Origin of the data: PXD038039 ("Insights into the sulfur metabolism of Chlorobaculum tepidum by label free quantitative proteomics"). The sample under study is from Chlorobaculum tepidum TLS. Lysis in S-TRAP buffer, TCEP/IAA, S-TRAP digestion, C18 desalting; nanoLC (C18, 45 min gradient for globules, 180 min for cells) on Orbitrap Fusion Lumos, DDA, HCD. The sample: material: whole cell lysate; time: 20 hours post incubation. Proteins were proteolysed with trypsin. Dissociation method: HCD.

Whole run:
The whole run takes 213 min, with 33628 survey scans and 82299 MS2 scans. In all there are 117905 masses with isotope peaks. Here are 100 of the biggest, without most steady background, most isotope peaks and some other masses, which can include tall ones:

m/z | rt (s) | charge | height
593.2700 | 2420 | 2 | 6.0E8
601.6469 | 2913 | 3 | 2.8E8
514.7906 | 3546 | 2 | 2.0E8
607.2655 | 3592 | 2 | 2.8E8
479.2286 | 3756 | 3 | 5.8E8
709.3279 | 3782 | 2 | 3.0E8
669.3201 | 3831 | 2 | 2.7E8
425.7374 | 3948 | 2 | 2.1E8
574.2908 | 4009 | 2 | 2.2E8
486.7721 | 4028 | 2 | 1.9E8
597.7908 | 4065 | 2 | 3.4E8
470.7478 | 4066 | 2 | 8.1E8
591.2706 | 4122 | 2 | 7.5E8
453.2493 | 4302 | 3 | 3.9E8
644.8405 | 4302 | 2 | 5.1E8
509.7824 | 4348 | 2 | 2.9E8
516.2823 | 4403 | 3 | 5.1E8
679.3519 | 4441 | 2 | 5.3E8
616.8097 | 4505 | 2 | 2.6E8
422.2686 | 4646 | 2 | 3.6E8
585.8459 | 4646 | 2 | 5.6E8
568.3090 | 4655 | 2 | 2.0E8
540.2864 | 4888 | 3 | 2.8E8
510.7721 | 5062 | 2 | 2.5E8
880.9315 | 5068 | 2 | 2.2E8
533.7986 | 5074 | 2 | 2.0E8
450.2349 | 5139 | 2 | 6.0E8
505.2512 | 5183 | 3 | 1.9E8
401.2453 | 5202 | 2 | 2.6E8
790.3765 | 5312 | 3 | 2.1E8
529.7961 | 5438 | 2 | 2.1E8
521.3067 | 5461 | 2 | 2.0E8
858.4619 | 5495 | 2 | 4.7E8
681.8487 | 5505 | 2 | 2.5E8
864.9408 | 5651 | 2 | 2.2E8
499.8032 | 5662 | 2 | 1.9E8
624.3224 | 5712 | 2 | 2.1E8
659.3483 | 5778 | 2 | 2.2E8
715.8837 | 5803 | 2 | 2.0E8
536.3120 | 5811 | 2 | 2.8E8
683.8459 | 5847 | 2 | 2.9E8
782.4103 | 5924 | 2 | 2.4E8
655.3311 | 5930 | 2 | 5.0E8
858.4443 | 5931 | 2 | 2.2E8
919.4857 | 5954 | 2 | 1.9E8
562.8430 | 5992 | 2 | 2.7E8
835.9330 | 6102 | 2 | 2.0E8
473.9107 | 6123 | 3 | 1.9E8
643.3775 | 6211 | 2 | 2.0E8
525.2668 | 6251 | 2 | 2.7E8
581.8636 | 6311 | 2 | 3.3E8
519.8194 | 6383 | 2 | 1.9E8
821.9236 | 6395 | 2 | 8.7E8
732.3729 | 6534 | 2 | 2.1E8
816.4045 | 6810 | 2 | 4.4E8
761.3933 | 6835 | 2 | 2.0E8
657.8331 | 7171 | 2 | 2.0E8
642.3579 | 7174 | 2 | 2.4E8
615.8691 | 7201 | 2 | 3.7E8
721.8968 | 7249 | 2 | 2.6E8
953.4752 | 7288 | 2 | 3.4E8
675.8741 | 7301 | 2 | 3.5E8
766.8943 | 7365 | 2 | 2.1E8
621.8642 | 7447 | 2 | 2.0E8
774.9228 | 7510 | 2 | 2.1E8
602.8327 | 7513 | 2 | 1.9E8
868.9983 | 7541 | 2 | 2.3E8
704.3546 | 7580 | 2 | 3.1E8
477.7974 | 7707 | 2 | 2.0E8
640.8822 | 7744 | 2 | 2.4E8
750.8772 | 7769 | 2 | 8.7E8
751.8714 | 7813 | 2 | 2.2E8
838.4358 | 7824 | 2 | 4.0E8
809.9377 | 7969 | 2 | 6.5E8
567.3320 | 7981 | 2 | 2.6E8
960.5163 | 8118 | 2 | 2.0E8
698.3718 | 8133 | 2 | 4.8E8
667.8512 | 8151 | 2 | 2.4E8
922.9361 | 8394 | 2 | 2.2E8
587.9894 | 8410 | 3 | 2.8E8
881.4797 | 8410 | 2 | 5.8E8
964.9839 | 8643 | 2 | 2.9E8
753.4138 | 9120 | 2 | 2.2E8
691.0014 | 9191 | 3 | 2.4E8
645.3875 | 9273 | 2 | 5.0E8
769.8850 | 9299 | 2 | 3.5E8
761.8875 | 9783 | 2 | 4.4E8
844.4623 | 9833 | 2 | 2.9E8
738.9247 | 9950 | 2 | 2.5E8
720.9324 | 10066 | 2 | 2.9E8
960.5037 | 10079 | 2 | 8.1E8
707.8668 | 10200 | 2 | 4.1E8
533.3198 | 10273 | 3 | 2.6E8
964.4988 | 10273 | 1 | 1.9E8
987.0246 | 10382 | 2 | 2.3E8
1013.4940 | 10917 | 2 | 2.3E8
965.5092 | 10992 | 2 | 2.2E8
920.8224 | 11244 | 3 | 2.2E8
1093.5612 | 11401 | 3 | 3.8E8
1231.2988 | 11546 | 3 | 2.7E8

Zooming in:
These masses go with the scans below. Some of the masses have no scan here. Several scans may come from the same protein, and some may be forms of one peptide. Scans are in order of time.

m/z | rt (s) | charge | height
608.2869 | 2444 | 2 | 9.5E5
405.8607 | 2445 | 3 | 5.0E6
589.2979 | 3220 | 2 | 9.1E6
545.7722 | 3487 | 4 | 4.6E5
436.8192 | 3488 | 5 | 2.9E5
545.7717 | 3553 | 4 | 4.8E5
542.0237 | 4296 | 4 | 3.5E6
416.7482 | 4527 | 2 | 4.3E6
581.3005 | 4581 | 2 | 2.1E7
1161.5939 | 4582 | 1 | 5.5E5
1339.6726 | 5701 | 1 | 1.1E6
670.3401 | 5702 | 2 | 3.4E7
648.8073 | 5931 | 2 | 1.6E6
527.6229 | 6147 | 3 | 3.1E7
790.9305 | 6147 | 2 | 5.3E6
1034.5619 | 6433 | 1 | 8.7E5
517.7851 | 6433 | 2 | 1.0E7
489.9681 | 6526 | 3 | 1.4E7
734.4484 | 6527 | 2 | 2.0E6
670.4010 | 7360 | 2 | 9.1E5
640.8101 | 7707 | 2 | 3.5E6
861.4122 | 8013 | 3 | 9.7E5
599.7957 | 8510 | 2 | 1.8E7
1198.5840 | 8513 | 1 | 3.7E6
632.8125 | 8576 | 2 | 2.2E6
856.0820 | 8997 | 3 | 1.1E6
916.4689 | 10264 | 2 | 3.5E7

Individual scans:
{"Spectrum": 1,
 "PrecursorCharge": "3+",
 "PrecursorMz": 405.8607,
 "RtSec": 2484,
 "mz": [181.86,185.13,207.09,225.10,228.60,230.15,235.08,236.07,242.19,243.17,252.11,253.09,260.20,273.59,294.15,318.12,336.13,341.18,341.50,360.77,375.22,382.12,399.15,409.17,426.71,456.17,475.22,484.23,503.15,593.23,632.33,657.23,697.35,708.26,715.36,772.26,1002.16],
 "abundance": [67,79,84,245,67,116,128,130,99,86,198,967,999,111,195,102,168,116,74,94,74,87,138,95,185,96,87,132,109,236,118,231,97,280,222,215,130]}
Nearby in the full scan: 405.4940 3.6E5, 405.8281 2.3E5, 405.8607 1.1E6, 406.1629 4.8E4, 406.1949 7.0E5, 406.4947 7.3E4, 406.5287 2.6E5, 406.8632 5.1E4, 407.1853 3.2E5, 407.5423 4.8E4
Candidates:
#1 AIDHM(ox)QEDLK (strong, 90%)
Matched peaks: y2 260.20, y3 375.22, y5 632.33, b2 185.13, y2-18 242.19, y2-17 243.17, y6-64 715.36

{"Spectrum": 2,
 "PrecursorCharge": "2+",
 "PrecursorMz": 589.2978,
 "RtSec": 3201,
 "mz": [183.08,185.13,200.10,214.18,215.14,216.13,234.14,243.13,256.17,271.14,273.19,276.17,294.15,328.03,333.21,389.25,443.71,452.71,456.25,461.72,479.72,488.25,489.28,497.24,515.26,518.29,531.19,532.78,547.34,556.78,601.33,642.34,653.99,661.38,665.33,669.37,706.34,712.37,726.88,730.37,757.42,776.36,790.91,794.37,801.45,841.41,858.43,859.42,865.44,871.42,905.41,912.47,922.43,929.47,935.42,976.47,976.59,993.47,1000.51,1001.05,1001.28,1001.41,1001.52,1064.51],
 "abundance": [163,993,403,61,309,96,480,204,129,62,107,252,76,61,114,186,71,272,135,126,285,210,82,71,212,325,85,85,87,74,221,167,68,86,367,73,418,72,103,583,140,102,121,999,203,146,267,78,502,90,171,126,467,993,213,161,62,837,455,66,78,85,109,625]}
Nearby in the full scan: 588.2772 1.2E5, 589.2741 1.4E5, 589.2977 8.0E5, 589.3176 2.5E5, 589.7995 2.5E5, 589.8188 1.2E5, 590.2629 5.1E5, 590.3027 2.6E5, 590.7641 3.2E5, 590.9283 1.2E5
Candidates:
#1 IAAQEM(ox)ELTR (very strong, 99%)
Matched peaks: y2 276.17, y3 389.25, y4 518.29, y5 665.33, y6 794.37, y7 922.43, y7^2+ 461.72, y8 993.47, y8^2+ 497.24, y9 1064.51, b2 185.13, b3 256.17, y5-64 601.33, y6-64 730.37, y6-18 776.36, y7-64 858.43, y7-17 905.41, y7-18^2+ 452.71, y8-64 929.47, y9-64 1000.51, AAQ internal 271.14

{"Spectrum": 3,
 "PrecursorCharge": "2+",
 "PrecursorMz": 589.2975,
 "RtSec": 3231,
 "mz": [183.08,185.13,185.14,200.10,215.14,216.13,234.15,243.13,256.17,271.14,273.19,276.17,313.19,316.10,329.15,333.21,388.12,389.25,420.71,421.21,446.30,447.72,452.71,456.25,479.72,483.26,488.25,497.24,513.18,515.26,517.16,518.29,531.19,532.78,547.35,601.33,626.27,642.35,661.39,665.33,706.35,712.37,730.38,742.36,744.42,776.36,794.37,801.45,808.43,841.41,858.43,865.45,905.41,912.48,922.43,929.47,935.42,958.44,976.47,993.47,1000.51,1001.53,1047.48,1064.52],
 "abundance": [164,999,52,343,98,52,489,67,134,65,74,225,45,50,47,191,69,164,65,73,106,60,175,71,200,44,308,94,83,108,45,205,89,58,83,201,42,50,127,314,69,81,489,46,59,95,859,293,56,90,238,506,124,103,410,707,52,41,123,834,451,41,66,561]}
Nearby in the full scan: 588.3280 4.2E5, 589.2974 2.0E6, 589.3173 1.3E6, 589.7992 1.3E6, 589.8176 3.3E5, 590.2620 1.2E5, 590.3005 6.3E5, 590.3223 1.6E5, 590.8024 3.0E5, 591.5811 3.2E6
The same precursor as scan 2. Shared peaks include scan 2's y3, y4, y5, y6, y7, y8, y8^2+ and y9.
Candidates:
#1 IAAQEM(ox)ELTR (very strong, 99%)
Matched peaks: y2 276.17, y3 389.25, y4 518.29, y5 665.33, y6 794.37, y7 922.43, y8 993.47, y8^2+ 497.24, y9 1064.52, b2 185.13, b3 256.17, y5-64 601.33, y6-64 730.38, y6-18 776.36, y7-64 858.43, y7-17 905.41, y7-18^2+ 452.71, y8-64 929.47, y9-64 1000.51, y9-17 1047.48, AQ internal 200.10, LT internal 215.14, EL internal 243.13, AAQ internal 271.14, AQE internal 329.15
Likely also present: IAQGM(ox)NTLVSK (2+, m/z 589.32): y2 234.15, b3 313.19, y3 333.21, y4 446.30, y5 547.35, y6 661.39, y7 808.43, y8 865.45

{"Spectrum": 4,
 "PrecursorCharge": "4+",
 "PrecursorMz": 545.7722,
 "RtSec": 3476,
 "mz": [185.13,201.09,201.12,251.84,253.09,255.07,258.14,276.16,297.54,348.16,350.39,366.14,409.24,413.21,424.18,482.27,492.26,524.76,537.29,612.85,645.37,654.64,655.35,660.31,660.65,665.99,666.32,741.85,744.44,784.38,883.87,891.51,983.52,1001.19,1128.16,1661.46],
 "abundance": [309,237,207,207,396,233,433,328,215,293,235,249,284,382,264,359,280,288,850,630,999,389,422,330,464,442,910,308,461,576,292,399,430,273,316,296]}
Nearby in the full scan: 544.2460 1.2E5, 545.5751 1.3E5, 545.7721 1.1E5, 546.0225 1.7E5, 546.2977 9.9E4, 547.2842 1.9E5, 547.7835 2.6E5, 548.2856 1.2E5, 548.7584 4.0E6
Candidates:
#1 AIDHM(ox)QEDLKAKEELHEK (strong, 90%)
Matched peaks: y2 276.16, y3 413.21, y5 655.35, y6 784.38, y8 983.52, y8^2+ 492.26, y10^2+ 612.85, y16^3+ 665.99, b2 185.13, y2-18 258.14, y16^3+ iso1 666.32

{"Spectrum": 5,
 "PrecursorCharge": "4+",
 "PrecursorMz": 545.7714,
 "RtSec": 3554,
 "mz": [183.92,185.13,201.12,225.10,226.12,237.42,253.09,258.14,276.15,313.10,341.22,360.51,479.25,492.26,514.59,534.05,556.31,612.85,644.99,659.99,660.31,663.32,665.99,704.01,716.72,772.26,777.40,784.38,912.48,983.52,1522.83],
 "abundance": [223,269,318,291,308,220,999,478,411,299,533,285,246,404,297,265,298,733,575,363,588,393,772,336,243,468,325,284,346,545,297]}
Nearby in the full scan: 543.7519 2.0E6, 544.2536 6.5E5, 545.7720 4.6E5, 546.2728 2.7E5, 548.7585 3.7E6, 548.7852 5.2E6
Same precursor as scan 4. Recurring here: that scan's b2, y2, y6, y8, y8^2+, y10^2+ and y16^3+.
Candidates:
#1 AIDHM(ox)QEDLKAKEELHEK (strong, 90%)
Matched peaks: y2 276.15, y6 784.38, y7 912.48, y8 983.52, y8^2+ 492.26, y9^2+ 556.31, y10^2+ 612.85, y16^3+ 665.99, b2 185.13, y2-18 258.14

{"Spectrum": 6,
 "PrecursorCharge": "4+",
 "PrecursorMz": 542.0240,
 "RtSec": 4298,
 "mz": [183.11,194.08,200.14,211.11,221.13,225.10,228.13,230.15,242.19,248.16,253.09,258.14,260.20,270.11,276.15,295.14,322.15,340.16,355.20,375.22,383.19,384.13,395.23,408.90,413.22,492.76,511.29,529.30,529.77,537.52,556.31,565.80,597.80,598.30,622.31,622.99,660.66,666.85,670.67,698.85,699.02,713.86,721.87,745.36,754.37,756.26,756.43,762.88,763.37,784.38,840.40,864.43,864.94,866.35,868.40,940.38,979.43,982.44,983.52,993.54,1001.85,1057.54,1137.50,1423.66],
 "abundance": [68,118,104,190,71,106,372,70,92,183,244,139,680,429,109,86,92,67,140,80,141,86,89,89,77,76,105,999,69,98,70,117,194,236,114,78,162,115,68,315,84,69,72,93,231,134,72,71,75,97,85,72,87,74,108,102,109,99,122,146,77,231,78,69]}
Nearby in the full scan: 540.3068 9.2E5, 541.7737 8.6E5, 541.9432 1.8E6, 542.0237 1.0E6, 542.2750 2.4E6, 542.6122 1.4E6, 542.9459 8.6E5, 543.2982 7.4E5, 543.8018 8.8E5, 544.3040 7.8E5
Candidates:
#1 AIDHMQEDLKAKEELHEK with an M+1 precursor (strong, 90%)
Matched peaks: y2 276.15, y3 413.22, y6 784.38, y8 983.52, y9^2+ 556.31, y10^3+ 408.90, y14^2+ 864.43, y15^3+ 622.31, y16^3+ 660.66, b8 940.38, y2-18 258.14, parent-17^4+ 537.52

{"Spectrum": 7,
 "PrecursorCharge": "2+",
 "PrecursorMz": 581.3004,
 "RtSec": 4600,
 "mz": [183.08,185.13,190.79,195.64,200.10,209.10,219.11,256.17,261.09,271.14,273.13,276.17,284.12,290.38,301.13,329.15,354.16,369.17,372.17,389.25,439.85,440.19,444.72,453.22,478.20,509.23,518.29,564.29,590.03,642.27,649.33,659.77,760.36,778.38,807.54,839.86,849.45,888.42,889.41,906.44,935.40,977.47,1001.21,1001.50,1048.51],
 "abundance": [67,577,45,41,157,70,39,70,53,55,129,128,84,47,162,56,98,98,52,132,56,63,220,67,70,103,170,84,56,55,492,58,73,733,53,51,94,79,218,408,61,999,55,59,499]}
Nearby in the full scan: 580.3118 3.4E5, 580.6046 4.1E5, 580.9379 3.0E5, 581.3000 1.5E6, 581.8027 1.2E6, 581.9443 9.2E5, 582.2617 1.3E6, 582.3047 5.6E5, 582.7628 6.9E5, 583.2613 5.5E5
Relative to scan 3, this peptide measures about 15.99 Da lighter. The peaks in common include that scan's b2, b3, y2, y3 and y4. Shifted by that mass: scan 3's y5 to 649.33, y6 to 778.38, y7 to 906.44, y8 to 977.47, y9 to 1048.51.
Candidates:
#1 IAAQEMELTR (very strong, 99%)
Matched peaks: y2 276.17, y3 389.25, y4 518.29, y5 649.33, y6 778.38, y7 906.44, y8 977.47, y9 1048.51, b2 185.13, b3 256.17, y6-18 760.36, y7-18 888.42, y7-17 889.41, y7-18^2+ 444.72, AQ internal 200.10, EM internal 261.09, AAQ internal 271.14, AQE internal 329.15

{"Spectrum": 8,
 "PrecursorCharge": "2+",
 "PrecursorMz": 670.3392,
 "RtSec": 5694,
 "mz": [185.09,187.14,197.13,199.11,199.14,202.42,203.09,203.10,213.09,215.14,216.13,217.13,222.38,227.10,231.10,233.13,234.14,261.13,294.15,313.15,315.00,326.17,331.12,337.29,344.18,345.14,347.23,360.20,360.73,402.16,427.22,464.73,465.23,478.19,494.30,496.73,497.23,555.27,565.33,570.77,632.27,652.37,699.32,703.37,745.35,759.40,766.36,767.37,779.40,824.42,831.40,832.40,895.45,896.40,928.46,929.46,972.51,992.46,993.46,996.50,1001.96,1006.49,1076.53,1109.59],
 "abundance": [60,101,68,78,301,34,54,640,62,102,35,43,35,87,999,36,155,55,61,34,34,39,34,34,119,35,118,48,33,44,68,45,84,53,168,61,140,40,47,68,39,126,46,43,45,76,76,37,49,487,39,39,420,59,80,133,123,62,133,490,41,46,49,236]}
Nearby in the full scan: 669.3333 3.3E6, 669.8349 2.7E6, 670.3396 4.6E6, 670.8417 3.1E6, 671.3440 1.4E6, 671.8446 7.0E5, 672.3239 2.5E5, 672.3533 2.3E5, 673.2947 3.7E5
Candidates:
#1 TELTAGDSAFLSK (very strong, 99%)
Matched peaks: y2 234.14, y3 347.23, y4 494.30, y5 565.33, y6 652.37, y8 824.42, y9 895.45, y10 996.50, y11 1109.59, b2 231.10, b3 344.18, b10 993.46, y2-18 216.13, b2-18 213.09, b3-18 326.17, b4-18 427.22, a2 203.10, LT-28 internal 187.14, LT-18 internal 197.13, LT internal 215.14, AGDS internal 331.12, TAGD internal 345.14

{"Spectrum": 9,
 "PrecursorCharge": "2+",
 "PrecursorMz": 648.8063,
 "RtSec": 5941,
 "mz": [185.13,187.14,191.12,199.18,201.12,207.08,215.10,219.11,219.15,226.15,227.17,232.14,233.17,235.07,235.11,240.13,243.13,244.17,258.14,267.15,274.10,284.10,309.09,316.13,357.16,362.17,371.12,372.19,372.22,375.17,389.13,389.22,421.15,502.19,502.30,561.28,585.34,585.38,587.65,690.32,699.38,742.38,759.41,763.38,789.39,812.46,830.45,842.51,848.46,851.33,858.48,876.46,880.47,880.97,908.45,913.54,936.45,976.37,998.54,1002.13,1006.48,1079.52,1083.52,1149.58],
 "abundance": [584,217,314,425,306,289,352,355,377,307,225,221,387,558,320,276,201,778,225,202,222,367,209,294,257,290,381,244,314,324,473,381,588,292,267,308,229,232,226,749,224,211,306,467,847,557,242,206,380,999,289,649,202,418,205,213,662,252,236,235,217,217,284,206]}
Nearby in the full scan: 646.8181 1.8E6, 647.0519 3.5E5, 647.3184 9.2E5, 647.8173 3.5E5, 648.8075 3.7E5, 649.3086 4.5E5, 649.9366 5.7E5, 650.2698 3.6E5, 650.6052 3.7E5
Candidates:
#1 M(ox)SWLNM(ox)LNQK (very strong, 99%)
Matched peaks: y3 389.22, y4 502.30, y6 763.38, y7 876.46, y9 1149.58, b2 235.07, b3 421.15, y2-17 258.14, y3-17 372.19, y5-64 585.34, y6-64 699.38, y7-64 812.46, y8-64 998.54, b3-64 357.16, a2 207.08
Likely also present: VDFFVENGTNR (2+, m/z 649.31): b2 215.10, b3 362.17, y5 561.28, y6 690.32, y7 789.39, y8 936.45, y9 1083.52

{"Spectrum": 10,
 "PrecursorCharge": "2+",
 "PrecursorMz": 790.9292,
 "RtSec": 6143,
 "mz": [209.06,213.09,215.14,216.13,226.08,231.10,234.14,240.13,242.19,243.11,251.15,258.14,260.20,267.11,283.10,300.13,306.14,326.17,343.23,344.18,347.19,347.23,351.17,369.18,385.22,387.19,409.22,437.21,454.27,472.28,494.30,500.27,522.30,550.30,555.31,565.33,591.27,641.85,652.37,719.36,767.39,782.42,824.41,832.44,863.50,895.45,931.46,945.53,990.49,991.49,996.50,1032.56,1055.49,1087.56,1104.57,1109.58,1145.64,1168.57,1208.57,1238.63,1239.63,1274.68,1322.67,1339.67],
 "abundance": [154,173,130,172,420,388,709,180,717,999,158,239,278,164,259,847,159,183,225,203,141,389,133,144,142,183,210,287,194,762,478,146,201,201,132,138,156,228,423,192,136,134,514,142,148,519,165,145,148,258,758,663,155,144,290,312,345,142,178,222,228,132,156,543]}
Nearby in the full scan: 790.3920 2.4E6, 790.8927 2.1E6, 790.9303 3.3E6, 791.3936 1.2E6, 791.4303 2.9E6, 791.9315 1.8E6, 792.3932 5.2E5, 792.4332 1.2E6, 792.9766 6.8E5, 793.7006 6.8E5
Compared with scan 8, this peptide measures about 241.18 Da heavier. Shared peaks include scan 8's y3, y4, y5, y6, y8, y9, y10 and y11. Shifted by that mass: that scan's b2 to 472.28 (b4 here).
Candidates:
#1 LKTELTAGDSAFLSK (very strong, 99%)
Matched peaks: y2 234.14, y3 347.23, y4 494.30, y5 565.33, y6 652.37, y7 767.39, y8 824.41, y9 895.45, y10 996.50, y11 1109.58, y12 1238.63, y13 1339.67, b2 242.19, b3 343.23, b4 472.28, b11 1087.56, y2-18 216.13, b4-18 454.27, parent-17^2+ 782.42, TE-18 internal 213.09, LT internal 215.14, TE internal 231.10, SAF internal 306.14, TEL-18 internal 326.17, TEL internal 344.18, y12 iso1 1239.63

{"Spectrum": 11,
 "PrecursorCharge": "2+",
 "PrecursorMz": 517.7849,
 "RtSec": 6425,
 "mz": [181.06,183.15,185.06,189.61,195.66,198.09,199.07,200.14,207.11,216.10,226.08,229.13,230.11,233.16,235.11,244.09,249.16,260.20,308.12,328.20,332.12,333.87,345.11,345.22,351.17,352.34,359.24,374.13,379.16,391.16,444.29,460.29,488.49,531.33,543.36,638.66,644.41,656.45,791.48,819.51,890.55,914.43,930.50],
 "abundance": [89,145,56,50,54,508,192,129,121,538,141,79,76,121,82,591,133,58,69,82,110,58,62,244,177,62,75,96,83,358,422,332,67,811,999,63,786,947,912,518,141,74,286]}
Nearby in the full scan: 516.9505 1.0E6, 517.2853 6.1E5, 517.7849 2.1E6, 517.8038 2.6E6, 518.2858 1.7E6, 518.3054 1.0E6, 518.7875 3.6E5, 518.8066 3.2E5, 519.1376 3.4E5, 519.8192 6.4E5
Candidates:
#1 NEFLATIAR (very strong, 99%)
Matched peaks: y3 359.24, y4 460.29, y5 531.33, y6 644.41, y7 791.48, b2 244.09, b3 391.16, y2-17 229.13, b2-18 226.08, b3-17 374.13, a2 216.10
Likely also present: GSAYIVVGLR (2+, m/z 517.80): y3 345.22, b4 379.16, y4 444.29, y5 543.36, y6 656.45, y7 819.51, y8 890.55

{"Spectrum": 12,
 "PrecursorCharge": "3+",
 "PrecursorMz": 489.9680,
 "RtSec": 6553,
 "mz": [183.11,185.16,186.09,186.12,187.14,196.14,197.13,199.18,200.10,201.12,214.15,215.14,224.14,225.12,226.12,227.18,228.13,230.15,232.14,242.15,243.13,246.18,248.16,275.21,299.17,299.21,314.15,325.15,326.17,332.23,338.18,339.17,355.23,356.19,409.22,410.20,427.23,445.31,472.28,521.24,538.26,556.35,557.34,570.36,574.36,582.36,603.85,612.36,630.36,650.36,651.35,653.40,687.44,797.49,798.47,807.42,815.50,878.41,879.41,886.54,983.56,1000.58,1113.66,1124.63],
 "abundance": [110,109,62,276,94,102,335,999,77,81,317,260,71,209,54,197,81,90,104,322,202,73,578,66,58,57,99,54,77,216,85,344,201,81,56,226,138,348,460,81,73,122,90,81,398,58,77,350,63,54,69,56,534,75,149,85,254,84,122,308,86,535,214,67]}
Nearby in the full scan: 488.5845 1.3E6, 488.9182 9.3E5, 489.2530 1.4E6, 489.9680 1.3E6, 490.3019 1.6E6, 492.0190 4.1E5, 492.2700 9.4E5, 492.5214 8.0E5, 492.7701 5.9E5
Candidates:
#1 IIQLNAQIELGKK (very strong, 99%)
Matched peaks: y2 275.21, y3 332.23, y4 445.31, y5 574.36, y6 687.44, y7 815.50, y8 886.54, y9 1000.58, y10 1113.66, y10^2+ 557.34, b2 227.18, b3 355.23, b5 582.36, b6 653.40, y5-18 556.35, y7-18 797.49, y7-17 798.47, y9-17 983.56, y11-18^2+ 612.36, a2 199.18, NA internal 186.09, GK internal 186.12, AQ internal 200.10, IQ-28 internal 214.15, IE-28 internal 215.14, IE-18 internal 225.12, LN internal 228.13, IQ internal 242.15, IE internal 243.13, LNA internal 299.17, LGK internal 299.21, NAQ internal 314.15, QLN internal 356.19, QLNA internal 427.23

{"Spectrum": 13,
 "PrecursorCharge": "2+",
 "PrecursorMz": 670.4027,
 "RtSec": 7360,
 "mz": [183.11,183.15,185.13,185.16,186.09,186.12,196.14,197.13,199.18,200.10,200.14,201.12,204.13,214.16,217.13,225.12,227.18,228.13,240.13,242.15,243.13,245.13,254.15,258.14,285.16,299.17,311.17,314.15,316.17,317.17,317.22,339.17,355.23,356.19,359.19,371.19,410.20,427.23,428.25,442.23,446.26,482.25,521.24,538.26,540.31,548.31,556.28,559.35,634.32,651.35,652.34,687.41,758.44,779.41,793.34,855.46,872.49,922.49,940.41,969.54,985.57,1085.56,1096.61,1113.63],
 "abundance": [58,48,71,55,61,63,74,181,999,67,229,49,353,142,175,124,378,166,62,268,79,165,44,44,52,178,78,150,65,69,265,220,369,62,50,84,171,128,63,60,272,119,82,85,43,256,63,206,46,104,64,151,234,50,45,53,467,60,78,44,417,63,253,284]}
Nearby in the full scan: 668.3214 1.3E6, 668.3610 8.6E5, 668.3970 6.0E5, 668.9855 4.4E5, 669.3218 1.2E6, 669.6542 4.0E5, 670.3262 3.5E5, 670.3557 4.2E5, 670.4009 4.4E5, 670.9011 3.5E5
Compared with scan 12, this peptide measures about 128.09 Da lighter. Recurring here: scan 12's b2 and b3. Moved by the same mass: that scan's y3 to 204.13 (y2 here), y4 to 317.22 (y3 here), y5 to 446.26 (y4 here), y6 to 559.35 (y5 here), y7 to 687.41 (y6 here).
Candidates:
#1 IIQLNAQIELGK (very strong, 99%)
Matched peaks: y2 204.13, y3 317.22, y4 446.26, y5 559.35, y6 687.41, y7 758.44, y8 872.49, y9 985.57, y10 1113.63, b2 227.18, b3 355.23, y2-18 186.12, y4-18 428.25, y8-17 855.46, y10-17 1096.61, y10-18^2+ 548.31, a2 199.18, NA internal 186.09, AQ internal 200.10, LN-28 internal 200.14, IQ-28 internal 214.16, IE-18 internal 225.12, LN internal 228.13, IQ internal 242.15, IE internal 243.13, LNA internal 299.17, NAQ internal 314.15, QLN internal 356.19, QIE internal 371.19, QLNA internal 427.23, AQIE internal 442.23

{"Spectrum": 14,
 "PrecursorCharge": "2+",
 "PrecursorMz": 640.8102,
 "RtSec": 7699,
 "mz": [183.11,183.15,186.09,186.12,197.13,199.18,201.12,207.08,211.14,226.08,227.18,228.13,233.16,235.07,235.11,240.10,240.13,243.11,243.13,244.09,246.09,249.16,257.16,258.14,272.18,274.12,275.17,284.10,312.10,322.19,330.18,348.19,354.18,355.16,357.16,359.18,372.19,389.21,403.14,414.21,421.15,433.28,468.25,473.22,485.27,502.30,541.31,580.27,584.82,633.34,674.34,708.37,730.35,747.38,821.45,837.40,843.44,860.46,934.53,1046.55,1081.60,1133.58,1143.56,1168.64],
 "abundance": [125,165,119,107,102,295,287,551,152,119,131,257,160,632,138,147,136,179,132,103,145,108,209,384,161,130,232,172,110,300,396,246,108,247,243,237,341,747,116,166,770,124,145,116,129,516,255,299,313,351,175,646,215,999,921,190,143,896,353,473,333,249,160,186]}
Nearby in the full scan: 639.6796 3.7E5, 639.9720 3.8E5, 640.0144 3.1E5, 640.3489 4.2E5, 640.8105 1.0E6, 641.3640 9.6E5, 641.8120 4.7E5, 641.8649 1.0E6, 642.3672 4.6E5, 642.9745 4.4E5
Relative to scan 9, this peptide measures about 15.99 Da lighter. Shared peaks include that scan's b2, b3, y3 and y4. Moved by the same mass: that scan's y6 to 747.38, y7 to 860.46, y9 to 1133.58.
Candidates:
#1 M(ox)SWLNMLNQK (very strong, 99%)
Matched peaks: y2 275.17, y3 389.21, y4 502.30, y5 633.34, y6 747.38, y7 860.46, y8 1046.55, y9 1133.58, b2 235.07, b3 421.15, y2-18 257.16, y2-17 258.14, y3-17 372.19, y4-17 485.27, y6-17 730.35, y7-17 843.44, b3-64 357.16, b3-18 403.14, a2 207.08, LN internal 228.13, NQ internal 243.11, NM internal 246.09, SW internal 274.12, LNM internal 359.18, WLN internal 414.21, NMLN internal 473.22

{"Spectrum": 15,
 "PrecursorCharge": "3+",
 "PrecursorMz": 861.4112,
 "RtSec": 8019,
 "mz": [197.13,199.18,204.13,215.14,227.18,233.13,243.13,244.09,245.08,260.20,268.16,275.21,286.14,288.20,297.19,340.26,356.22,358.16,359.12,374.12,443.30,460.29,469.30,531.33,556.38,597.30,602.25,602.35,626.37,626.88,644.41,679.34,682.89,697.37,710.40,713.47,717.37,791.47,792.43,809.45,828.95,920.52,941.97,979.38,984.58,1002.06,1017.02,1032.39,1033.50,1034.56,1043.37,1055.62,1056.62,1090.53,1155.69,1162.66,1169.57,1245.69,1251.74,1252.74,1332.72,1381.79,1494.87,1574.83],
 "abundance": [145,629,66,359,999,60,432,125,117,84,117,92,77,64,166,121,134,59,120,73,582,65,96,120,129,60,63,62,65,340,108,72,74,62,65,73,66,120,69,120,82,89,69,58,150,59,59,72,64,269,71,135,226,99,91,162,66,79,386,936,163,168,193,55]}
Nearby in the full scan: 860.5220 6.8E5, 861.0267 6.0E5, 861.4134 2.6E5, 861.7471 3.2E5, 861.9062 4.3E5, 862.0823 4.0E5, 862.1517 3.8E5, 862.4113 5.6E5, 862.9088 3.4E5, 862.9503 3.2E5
Against scan 11, this peptide measures about 1547.66 Da heavier. Shared peaks include scan 11's y4, y5, y6 and y7.
Candidates:
#1 LEDQDVDEEISM(ox)KNEFLATIAR (strong, 90%)
Matched peaks: y4 460.29, y5 531.33, y6 644.41, y7 791.47, y8 920.52, y9 1034.56, y10 1162.66, y16^2+ 941.97, b2 243.13, b3 358.16, y11-64 1245.69, y12-64 1332.72, a2 215.14

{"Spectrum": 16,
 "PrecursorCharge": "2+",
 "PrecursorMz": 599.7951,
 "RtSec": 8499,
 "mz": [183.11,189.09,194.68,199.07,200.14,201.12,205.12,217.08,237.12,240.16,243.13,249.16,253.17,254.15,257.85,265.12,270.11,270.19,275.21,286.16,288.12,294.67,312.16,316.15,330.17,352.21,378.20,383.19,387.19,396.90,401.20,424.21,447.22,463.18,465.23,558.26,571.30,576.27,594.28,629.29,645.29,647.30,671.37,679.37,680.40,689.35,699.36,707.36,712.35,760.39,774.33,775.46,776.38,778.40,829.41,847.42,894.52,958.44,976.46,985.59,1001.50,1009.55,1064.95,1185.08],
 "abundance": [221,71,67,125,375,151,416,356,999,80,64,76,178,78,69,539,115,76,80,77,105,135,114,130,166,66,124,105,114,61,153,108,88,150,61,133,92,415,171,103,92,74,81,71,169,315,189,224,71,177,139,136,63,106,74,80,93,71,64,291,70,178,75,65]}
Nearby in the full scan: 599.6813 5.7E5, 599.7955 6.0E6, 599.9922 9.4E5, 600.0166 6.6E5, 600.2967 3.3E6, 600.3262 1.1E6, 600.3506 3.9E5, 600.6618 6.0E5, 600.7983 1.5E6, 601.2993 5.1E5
Candidates:
#1 TYLSELASEVS (very strong, 99%)
Matched peaks: y2 205.12, b2 265.12, b3 378.20, b4 465.23, b5 594.28, b6 707.36, b7 778.40, y3-18 316.15, b4-18 447.22, b5-18 576.27, b6-18 689.35, b7-18 760.39, b8-18 847.42, b9-18 976.46, a2 237.12, a6 679.37, LS-18 internal 183.11, SE-28 internal 189.09, SE-18 internal 199.07, LS internal 201.12, SE internal 217.08, EL internal 243.13, ASE-18 internal 270.11, ASE internal 288.12, LSE-18 internal 312.16, LSE internal 330.17, ASEV internal 387.19, SELA internal 401.20

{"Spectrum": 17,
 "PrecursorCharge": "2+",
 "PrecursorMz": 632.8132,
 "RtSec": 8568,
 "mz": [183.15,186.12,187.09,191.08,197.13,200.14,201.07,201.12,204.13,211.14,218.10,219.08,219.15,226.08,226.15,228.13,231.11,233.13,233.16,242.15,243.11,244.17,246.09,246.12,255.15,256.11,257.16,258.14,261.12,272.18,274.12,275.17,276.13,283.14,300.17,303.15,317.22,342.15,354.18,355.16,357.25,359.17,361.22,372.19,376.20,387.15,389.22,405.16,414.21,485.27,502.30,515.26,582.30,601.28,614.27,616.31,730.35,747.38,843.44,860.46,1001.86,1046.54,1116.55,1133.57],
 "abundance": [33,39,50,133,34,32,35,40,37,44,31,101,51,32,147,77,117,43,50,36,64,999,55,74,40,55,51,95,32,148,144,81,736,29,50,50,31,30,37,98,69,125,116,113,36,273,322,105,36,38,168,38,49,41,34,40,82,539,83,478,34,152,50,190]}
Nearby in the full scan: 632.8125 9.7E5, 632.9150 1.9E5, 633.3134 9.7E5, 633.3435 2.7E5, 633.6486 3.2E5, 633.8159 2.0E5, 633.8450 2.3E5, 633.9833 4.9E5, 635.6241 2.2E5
Compared with scan 14, the neutral mass is about 15.99 Da lighter. The peaks in common include that scan's y2, y3, y4, y6, y7, y8 and y9. Shifted by that mass: scan 14's b2 to 219.08, b3 to 405.16.
Candidates:
#1 MSWLNMLNQK (very strong, 99%)
Matched peaks: y2 275.17, y3 389.22, y4 502.30, y6 747.38, y7 860.46, y8 1046.54, y9 1133.57, b2 219.08, b3 405.16, y2-18 257.16, y2-17 258.14, y3-17 372.19, y4-17 485.27, y5-17 616.31, y6-17 730.35, y7-17 843.44, y8-17^2+ 515.26, y9-17 1116.55, b2-18 201.07, b3-18 387.15, b5-18 614.27, a2 191.08, NM-28 internal 218.10, LN internal 228.13, NQ internal 243.11, NM internal 246.09, SW-28 internal 246.12, SW-18 internal 256.11, WL-28 internal 272.18, SW internal 274.12, WL internal 300.17, LNM internal 359.17, WLN internal 414.21

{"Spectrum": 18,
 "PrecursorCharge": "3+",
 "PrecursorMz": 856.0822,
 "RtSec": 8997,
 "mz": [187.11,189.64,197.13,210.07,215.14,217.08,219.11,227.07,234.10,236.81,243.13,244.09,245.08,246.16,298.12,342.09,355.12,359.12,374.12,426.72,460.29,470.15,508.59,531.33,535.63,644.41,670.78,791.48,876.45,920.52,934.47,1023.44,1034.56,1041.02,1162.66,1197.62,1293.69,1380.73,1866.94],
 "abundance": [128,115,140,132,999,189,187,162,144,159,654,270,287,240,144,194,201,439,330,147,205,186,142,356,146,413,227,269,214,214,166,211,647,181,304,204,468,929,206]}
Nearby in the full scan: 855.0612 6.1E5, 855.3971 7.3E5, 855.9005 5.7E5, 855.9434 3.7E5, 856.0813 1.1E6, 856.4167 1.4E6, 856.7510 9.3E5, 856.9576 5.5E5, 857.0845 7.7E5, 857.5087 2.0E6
Compared with scan 15, this peptide measures about 15.99 Da lighter. Shared peaks include that scan's b2, y4, y5, y6, y7, y8, y9 and y10.
Candidates:
#1 LEDQDVDEEISMKNEFLATIAR (very strong, 99%)
Matched peaks: y2 246.16, y4 460.29, y5 531.33, y6 644.41, y7 791.48, y8 920.52, y9 1034.56, y10 1162.66, y11 1293.69, y12 1380.73, y15^2+ 876.45, y16 1866.94, y18^2+ 1041.02, b2 243.13, a2 215.14, ED-28 internal 217.08, ED-18 internal 227.07, DQ internal 244.09, ED internal 245.08, DQD internal 359.12, DEE internal 374.12

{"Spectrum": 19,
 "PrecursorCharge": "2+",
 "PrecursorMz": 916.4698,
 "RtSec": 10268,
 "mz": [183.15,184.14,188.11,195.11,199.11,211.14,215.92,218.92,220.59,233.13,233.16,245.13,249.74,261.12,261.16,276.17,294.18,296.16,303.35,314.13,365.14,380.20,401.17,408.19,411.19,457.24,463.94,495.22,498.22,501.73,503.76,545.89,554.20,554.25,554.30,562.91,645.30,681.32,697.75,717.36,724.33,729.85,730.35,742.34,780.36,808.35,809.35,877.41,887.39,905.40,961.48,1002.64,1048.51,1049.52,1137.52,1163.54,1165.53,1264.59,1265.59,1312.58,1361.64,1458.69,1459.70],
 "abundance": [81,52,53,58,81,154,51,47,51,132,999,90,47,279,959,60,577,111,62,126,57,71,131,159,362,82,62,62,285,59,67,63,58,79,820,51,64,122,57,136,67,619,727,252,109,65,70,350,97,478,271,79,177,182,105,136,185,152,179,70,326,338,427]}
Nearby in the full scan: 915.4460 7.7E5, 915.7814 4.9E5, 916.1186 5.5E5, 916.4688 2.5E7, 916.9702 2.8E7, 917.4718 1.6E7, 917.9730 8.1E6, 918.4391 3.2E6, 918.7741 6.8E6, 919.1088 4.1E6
Candidates:
#1 IFLPPTDSPFYPYFK (very strong, 99%)
Matched peaks: y2 294.18, y3 457.24, y4 554.30, y5 717.36, y7 961.48, y8 1048.51, y9 1163.54, y10 1264.59, y11 1361.64, y11^2+ 681.32, y12 1458.69, y12^2+ 729.85, b2 261.16, y2-18 276.17, a2 233.16, LP-28 internal 183.15, PP internal 195.11, PT internal 199.11, LP internal 211.14, YP-28 internal 233.13, PF internal 245.13, YP internal 261.12, PPT internal 296.16, PTD internal 314.13, PTDS internal 401.17, PFY internal 408.19, PPTD internal 411.19, SPFY internal 495.22, PPTDS internal 498.22, y12^2+ iso1 730.35, y8 iso1 1049.52, y10 iso1 1265.59, y12 iso1 1459.70

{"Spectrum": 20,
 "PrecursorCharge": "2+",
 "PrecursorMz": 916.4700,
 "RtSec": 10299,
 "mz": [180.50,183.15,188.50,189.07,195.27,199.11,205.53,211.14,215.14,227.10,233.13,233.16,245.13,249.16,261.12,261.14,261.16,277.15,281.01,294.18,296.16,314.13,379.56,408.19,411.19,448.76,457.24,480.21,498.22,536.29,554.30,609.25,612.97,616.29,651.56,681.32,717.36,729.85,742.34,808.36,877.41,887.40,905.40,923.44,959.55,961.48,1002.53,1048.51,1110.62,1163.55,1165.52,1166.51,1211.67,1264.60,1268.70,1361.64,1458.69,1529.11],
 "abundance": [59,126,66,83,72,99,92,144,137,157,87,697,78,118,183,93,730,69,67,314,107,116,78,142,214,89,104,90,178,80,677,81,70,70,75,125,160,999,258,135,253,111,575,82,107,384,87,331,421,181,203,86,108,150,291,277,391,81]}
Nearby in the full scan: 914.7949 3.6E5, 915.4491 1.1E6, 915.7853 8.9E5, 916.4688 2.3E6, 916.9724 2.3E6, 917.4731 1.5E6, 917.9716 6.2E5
Same precursor as scan 19. The peaks in common include scan 19's y7, y8, y9, y10, y11, y11^2+, y12 and y12^2+.
Candidates:
#1 IFLPPTDSPFYPYFK (very strong, 99%)
Matched peaks: y2 294.18, y3 457.24, y4 554.30, y5 717.36, y7 961.48, y8 1048.51, y9 1163.55, y10 1264.60, y11 1361.64, y11^2+ 681.32, y12 1458.69, y12^2+ 729.85, b2 261.16, y2-17 277.15, y4-18 536.29, a2 233.16, LP-28 internal 183.15, PT internal 199.11, LP internal 211.14, YP-28 internal 233.13, PF internal 245.13, YP internal 261.12, PPT internal 296.16, PTD internal 314.13, PFY internal 408.19, PPTD internal 411.19, PPTDS internal 498.22

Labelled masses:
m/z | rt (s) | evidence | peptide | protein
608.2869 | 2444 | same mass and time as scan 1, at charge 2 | AIDHM(ox)QEDLK | Transcriptional regulator (Q8KC55)
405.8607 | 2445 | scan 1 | AIDHM(ox)QEDLK | Transcriptional regulator (Q8KC55)
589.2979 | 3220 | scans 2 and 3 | IAAQEM(ox)ELTR | Transcriptional regulator (Q8KC55)
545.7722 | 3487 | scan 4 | AIDHM(ox)QEDLKAKEELHEK | Transcriptional regulator (Q8KC55)
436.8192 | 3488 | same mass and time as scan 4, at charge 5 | AIDHM(ox)QEDLKAKEELHEK | Transcriptional regulator (Q8KC55)
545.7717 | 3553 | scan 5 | AIDHM(ox)QEDLKAKEELHEK | Transcriptional regulator (Q8KC55)
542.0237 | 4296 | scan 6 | AIDHMQEDLKAKEELHEK with an M+1 precursor | Transcriptional regulator (Q8KC55)
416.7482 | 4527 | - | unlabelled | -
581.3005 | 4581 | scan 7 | IAAQEMELTR | Transcriptional regulator (Q8KC55)
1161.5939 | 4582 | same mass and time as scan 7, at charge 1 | IAAQEMELTR | Transcriptional regulator (Q8KC55)
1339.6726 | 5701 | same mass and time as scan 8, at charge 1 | TELTAGDSAFLSK | Transcriptional regulator (Q8KC55)
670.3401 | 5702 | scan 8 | TELTAGDSAFLSK | Transcriptional regulator (Q8KC55)
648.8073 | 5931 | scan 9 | M(ox)SWLNM(ox)LNQK | Transcriptional regulator (Q8KC55)
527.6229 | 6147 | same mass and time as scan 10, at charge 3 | LKTELTAGDSAFLSK | Transcriptional regulator (Q8KC55)
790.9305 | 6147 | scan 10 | LKTELTAGDSAFLSK | Transcriptional regulator (Q8KC55)
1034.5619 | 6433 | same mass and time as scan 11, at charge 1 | NEFLATIAR | Transcriptional regulator (Q8KC55)
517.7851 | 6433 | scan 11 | NEFLATIAR | Transcriptional regulator (Q8KC55)
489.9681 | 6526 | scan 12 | IIQLNAQIELGKK | Transcriptional regulator (Q8KC55)
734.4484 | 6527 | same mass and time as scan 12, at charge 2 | IIQLNAQIELGKK | Transcriptional regulator (Q8KC55)
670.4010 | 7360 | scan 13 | IIQLNAQIELGK | Transcriptional regulator (Q8KC55)
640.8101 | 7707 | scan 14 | M(ox)SWLNMLNQK | Transcriptional regulator (Q8KC55)
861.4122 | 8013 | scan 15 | LEDQDVDEEISM(ox)KNEFLATIAR | Transcriptional regulator (Q8KC55)
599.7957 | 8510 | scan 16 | TYLSELASEVS | Transcriptional regulator (Q8KC55)
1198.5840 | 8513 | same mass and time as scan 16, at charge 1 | TYLSELASEVS | Transcriptional regulator (Q8KC55)
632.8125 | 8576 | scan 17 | MSWLNMLNQK | Transcriptional regulator (Q8KC55)
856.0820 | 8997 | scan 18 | LEDQDVDEEISMKNEFLATIAR | Transcriptional regulator (Q8KC55)
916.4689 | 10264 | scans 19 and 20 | IFLPPTDSPFYPYFK | Transcriptional regulator (Q8KC55)

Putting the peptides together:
- Scans 1, 2, 3, 4, 5, 6, 7, 8, 9, 10, 11, 12, 13, 14, 15, 16, 17, 18, 19 and 20: 12 peptides of Transcriptional regulator (CT1571, Q8KC55). These scans cover residues 161-225, 242-254, 270-279, 328-342 and 402-412 of its 412 residues.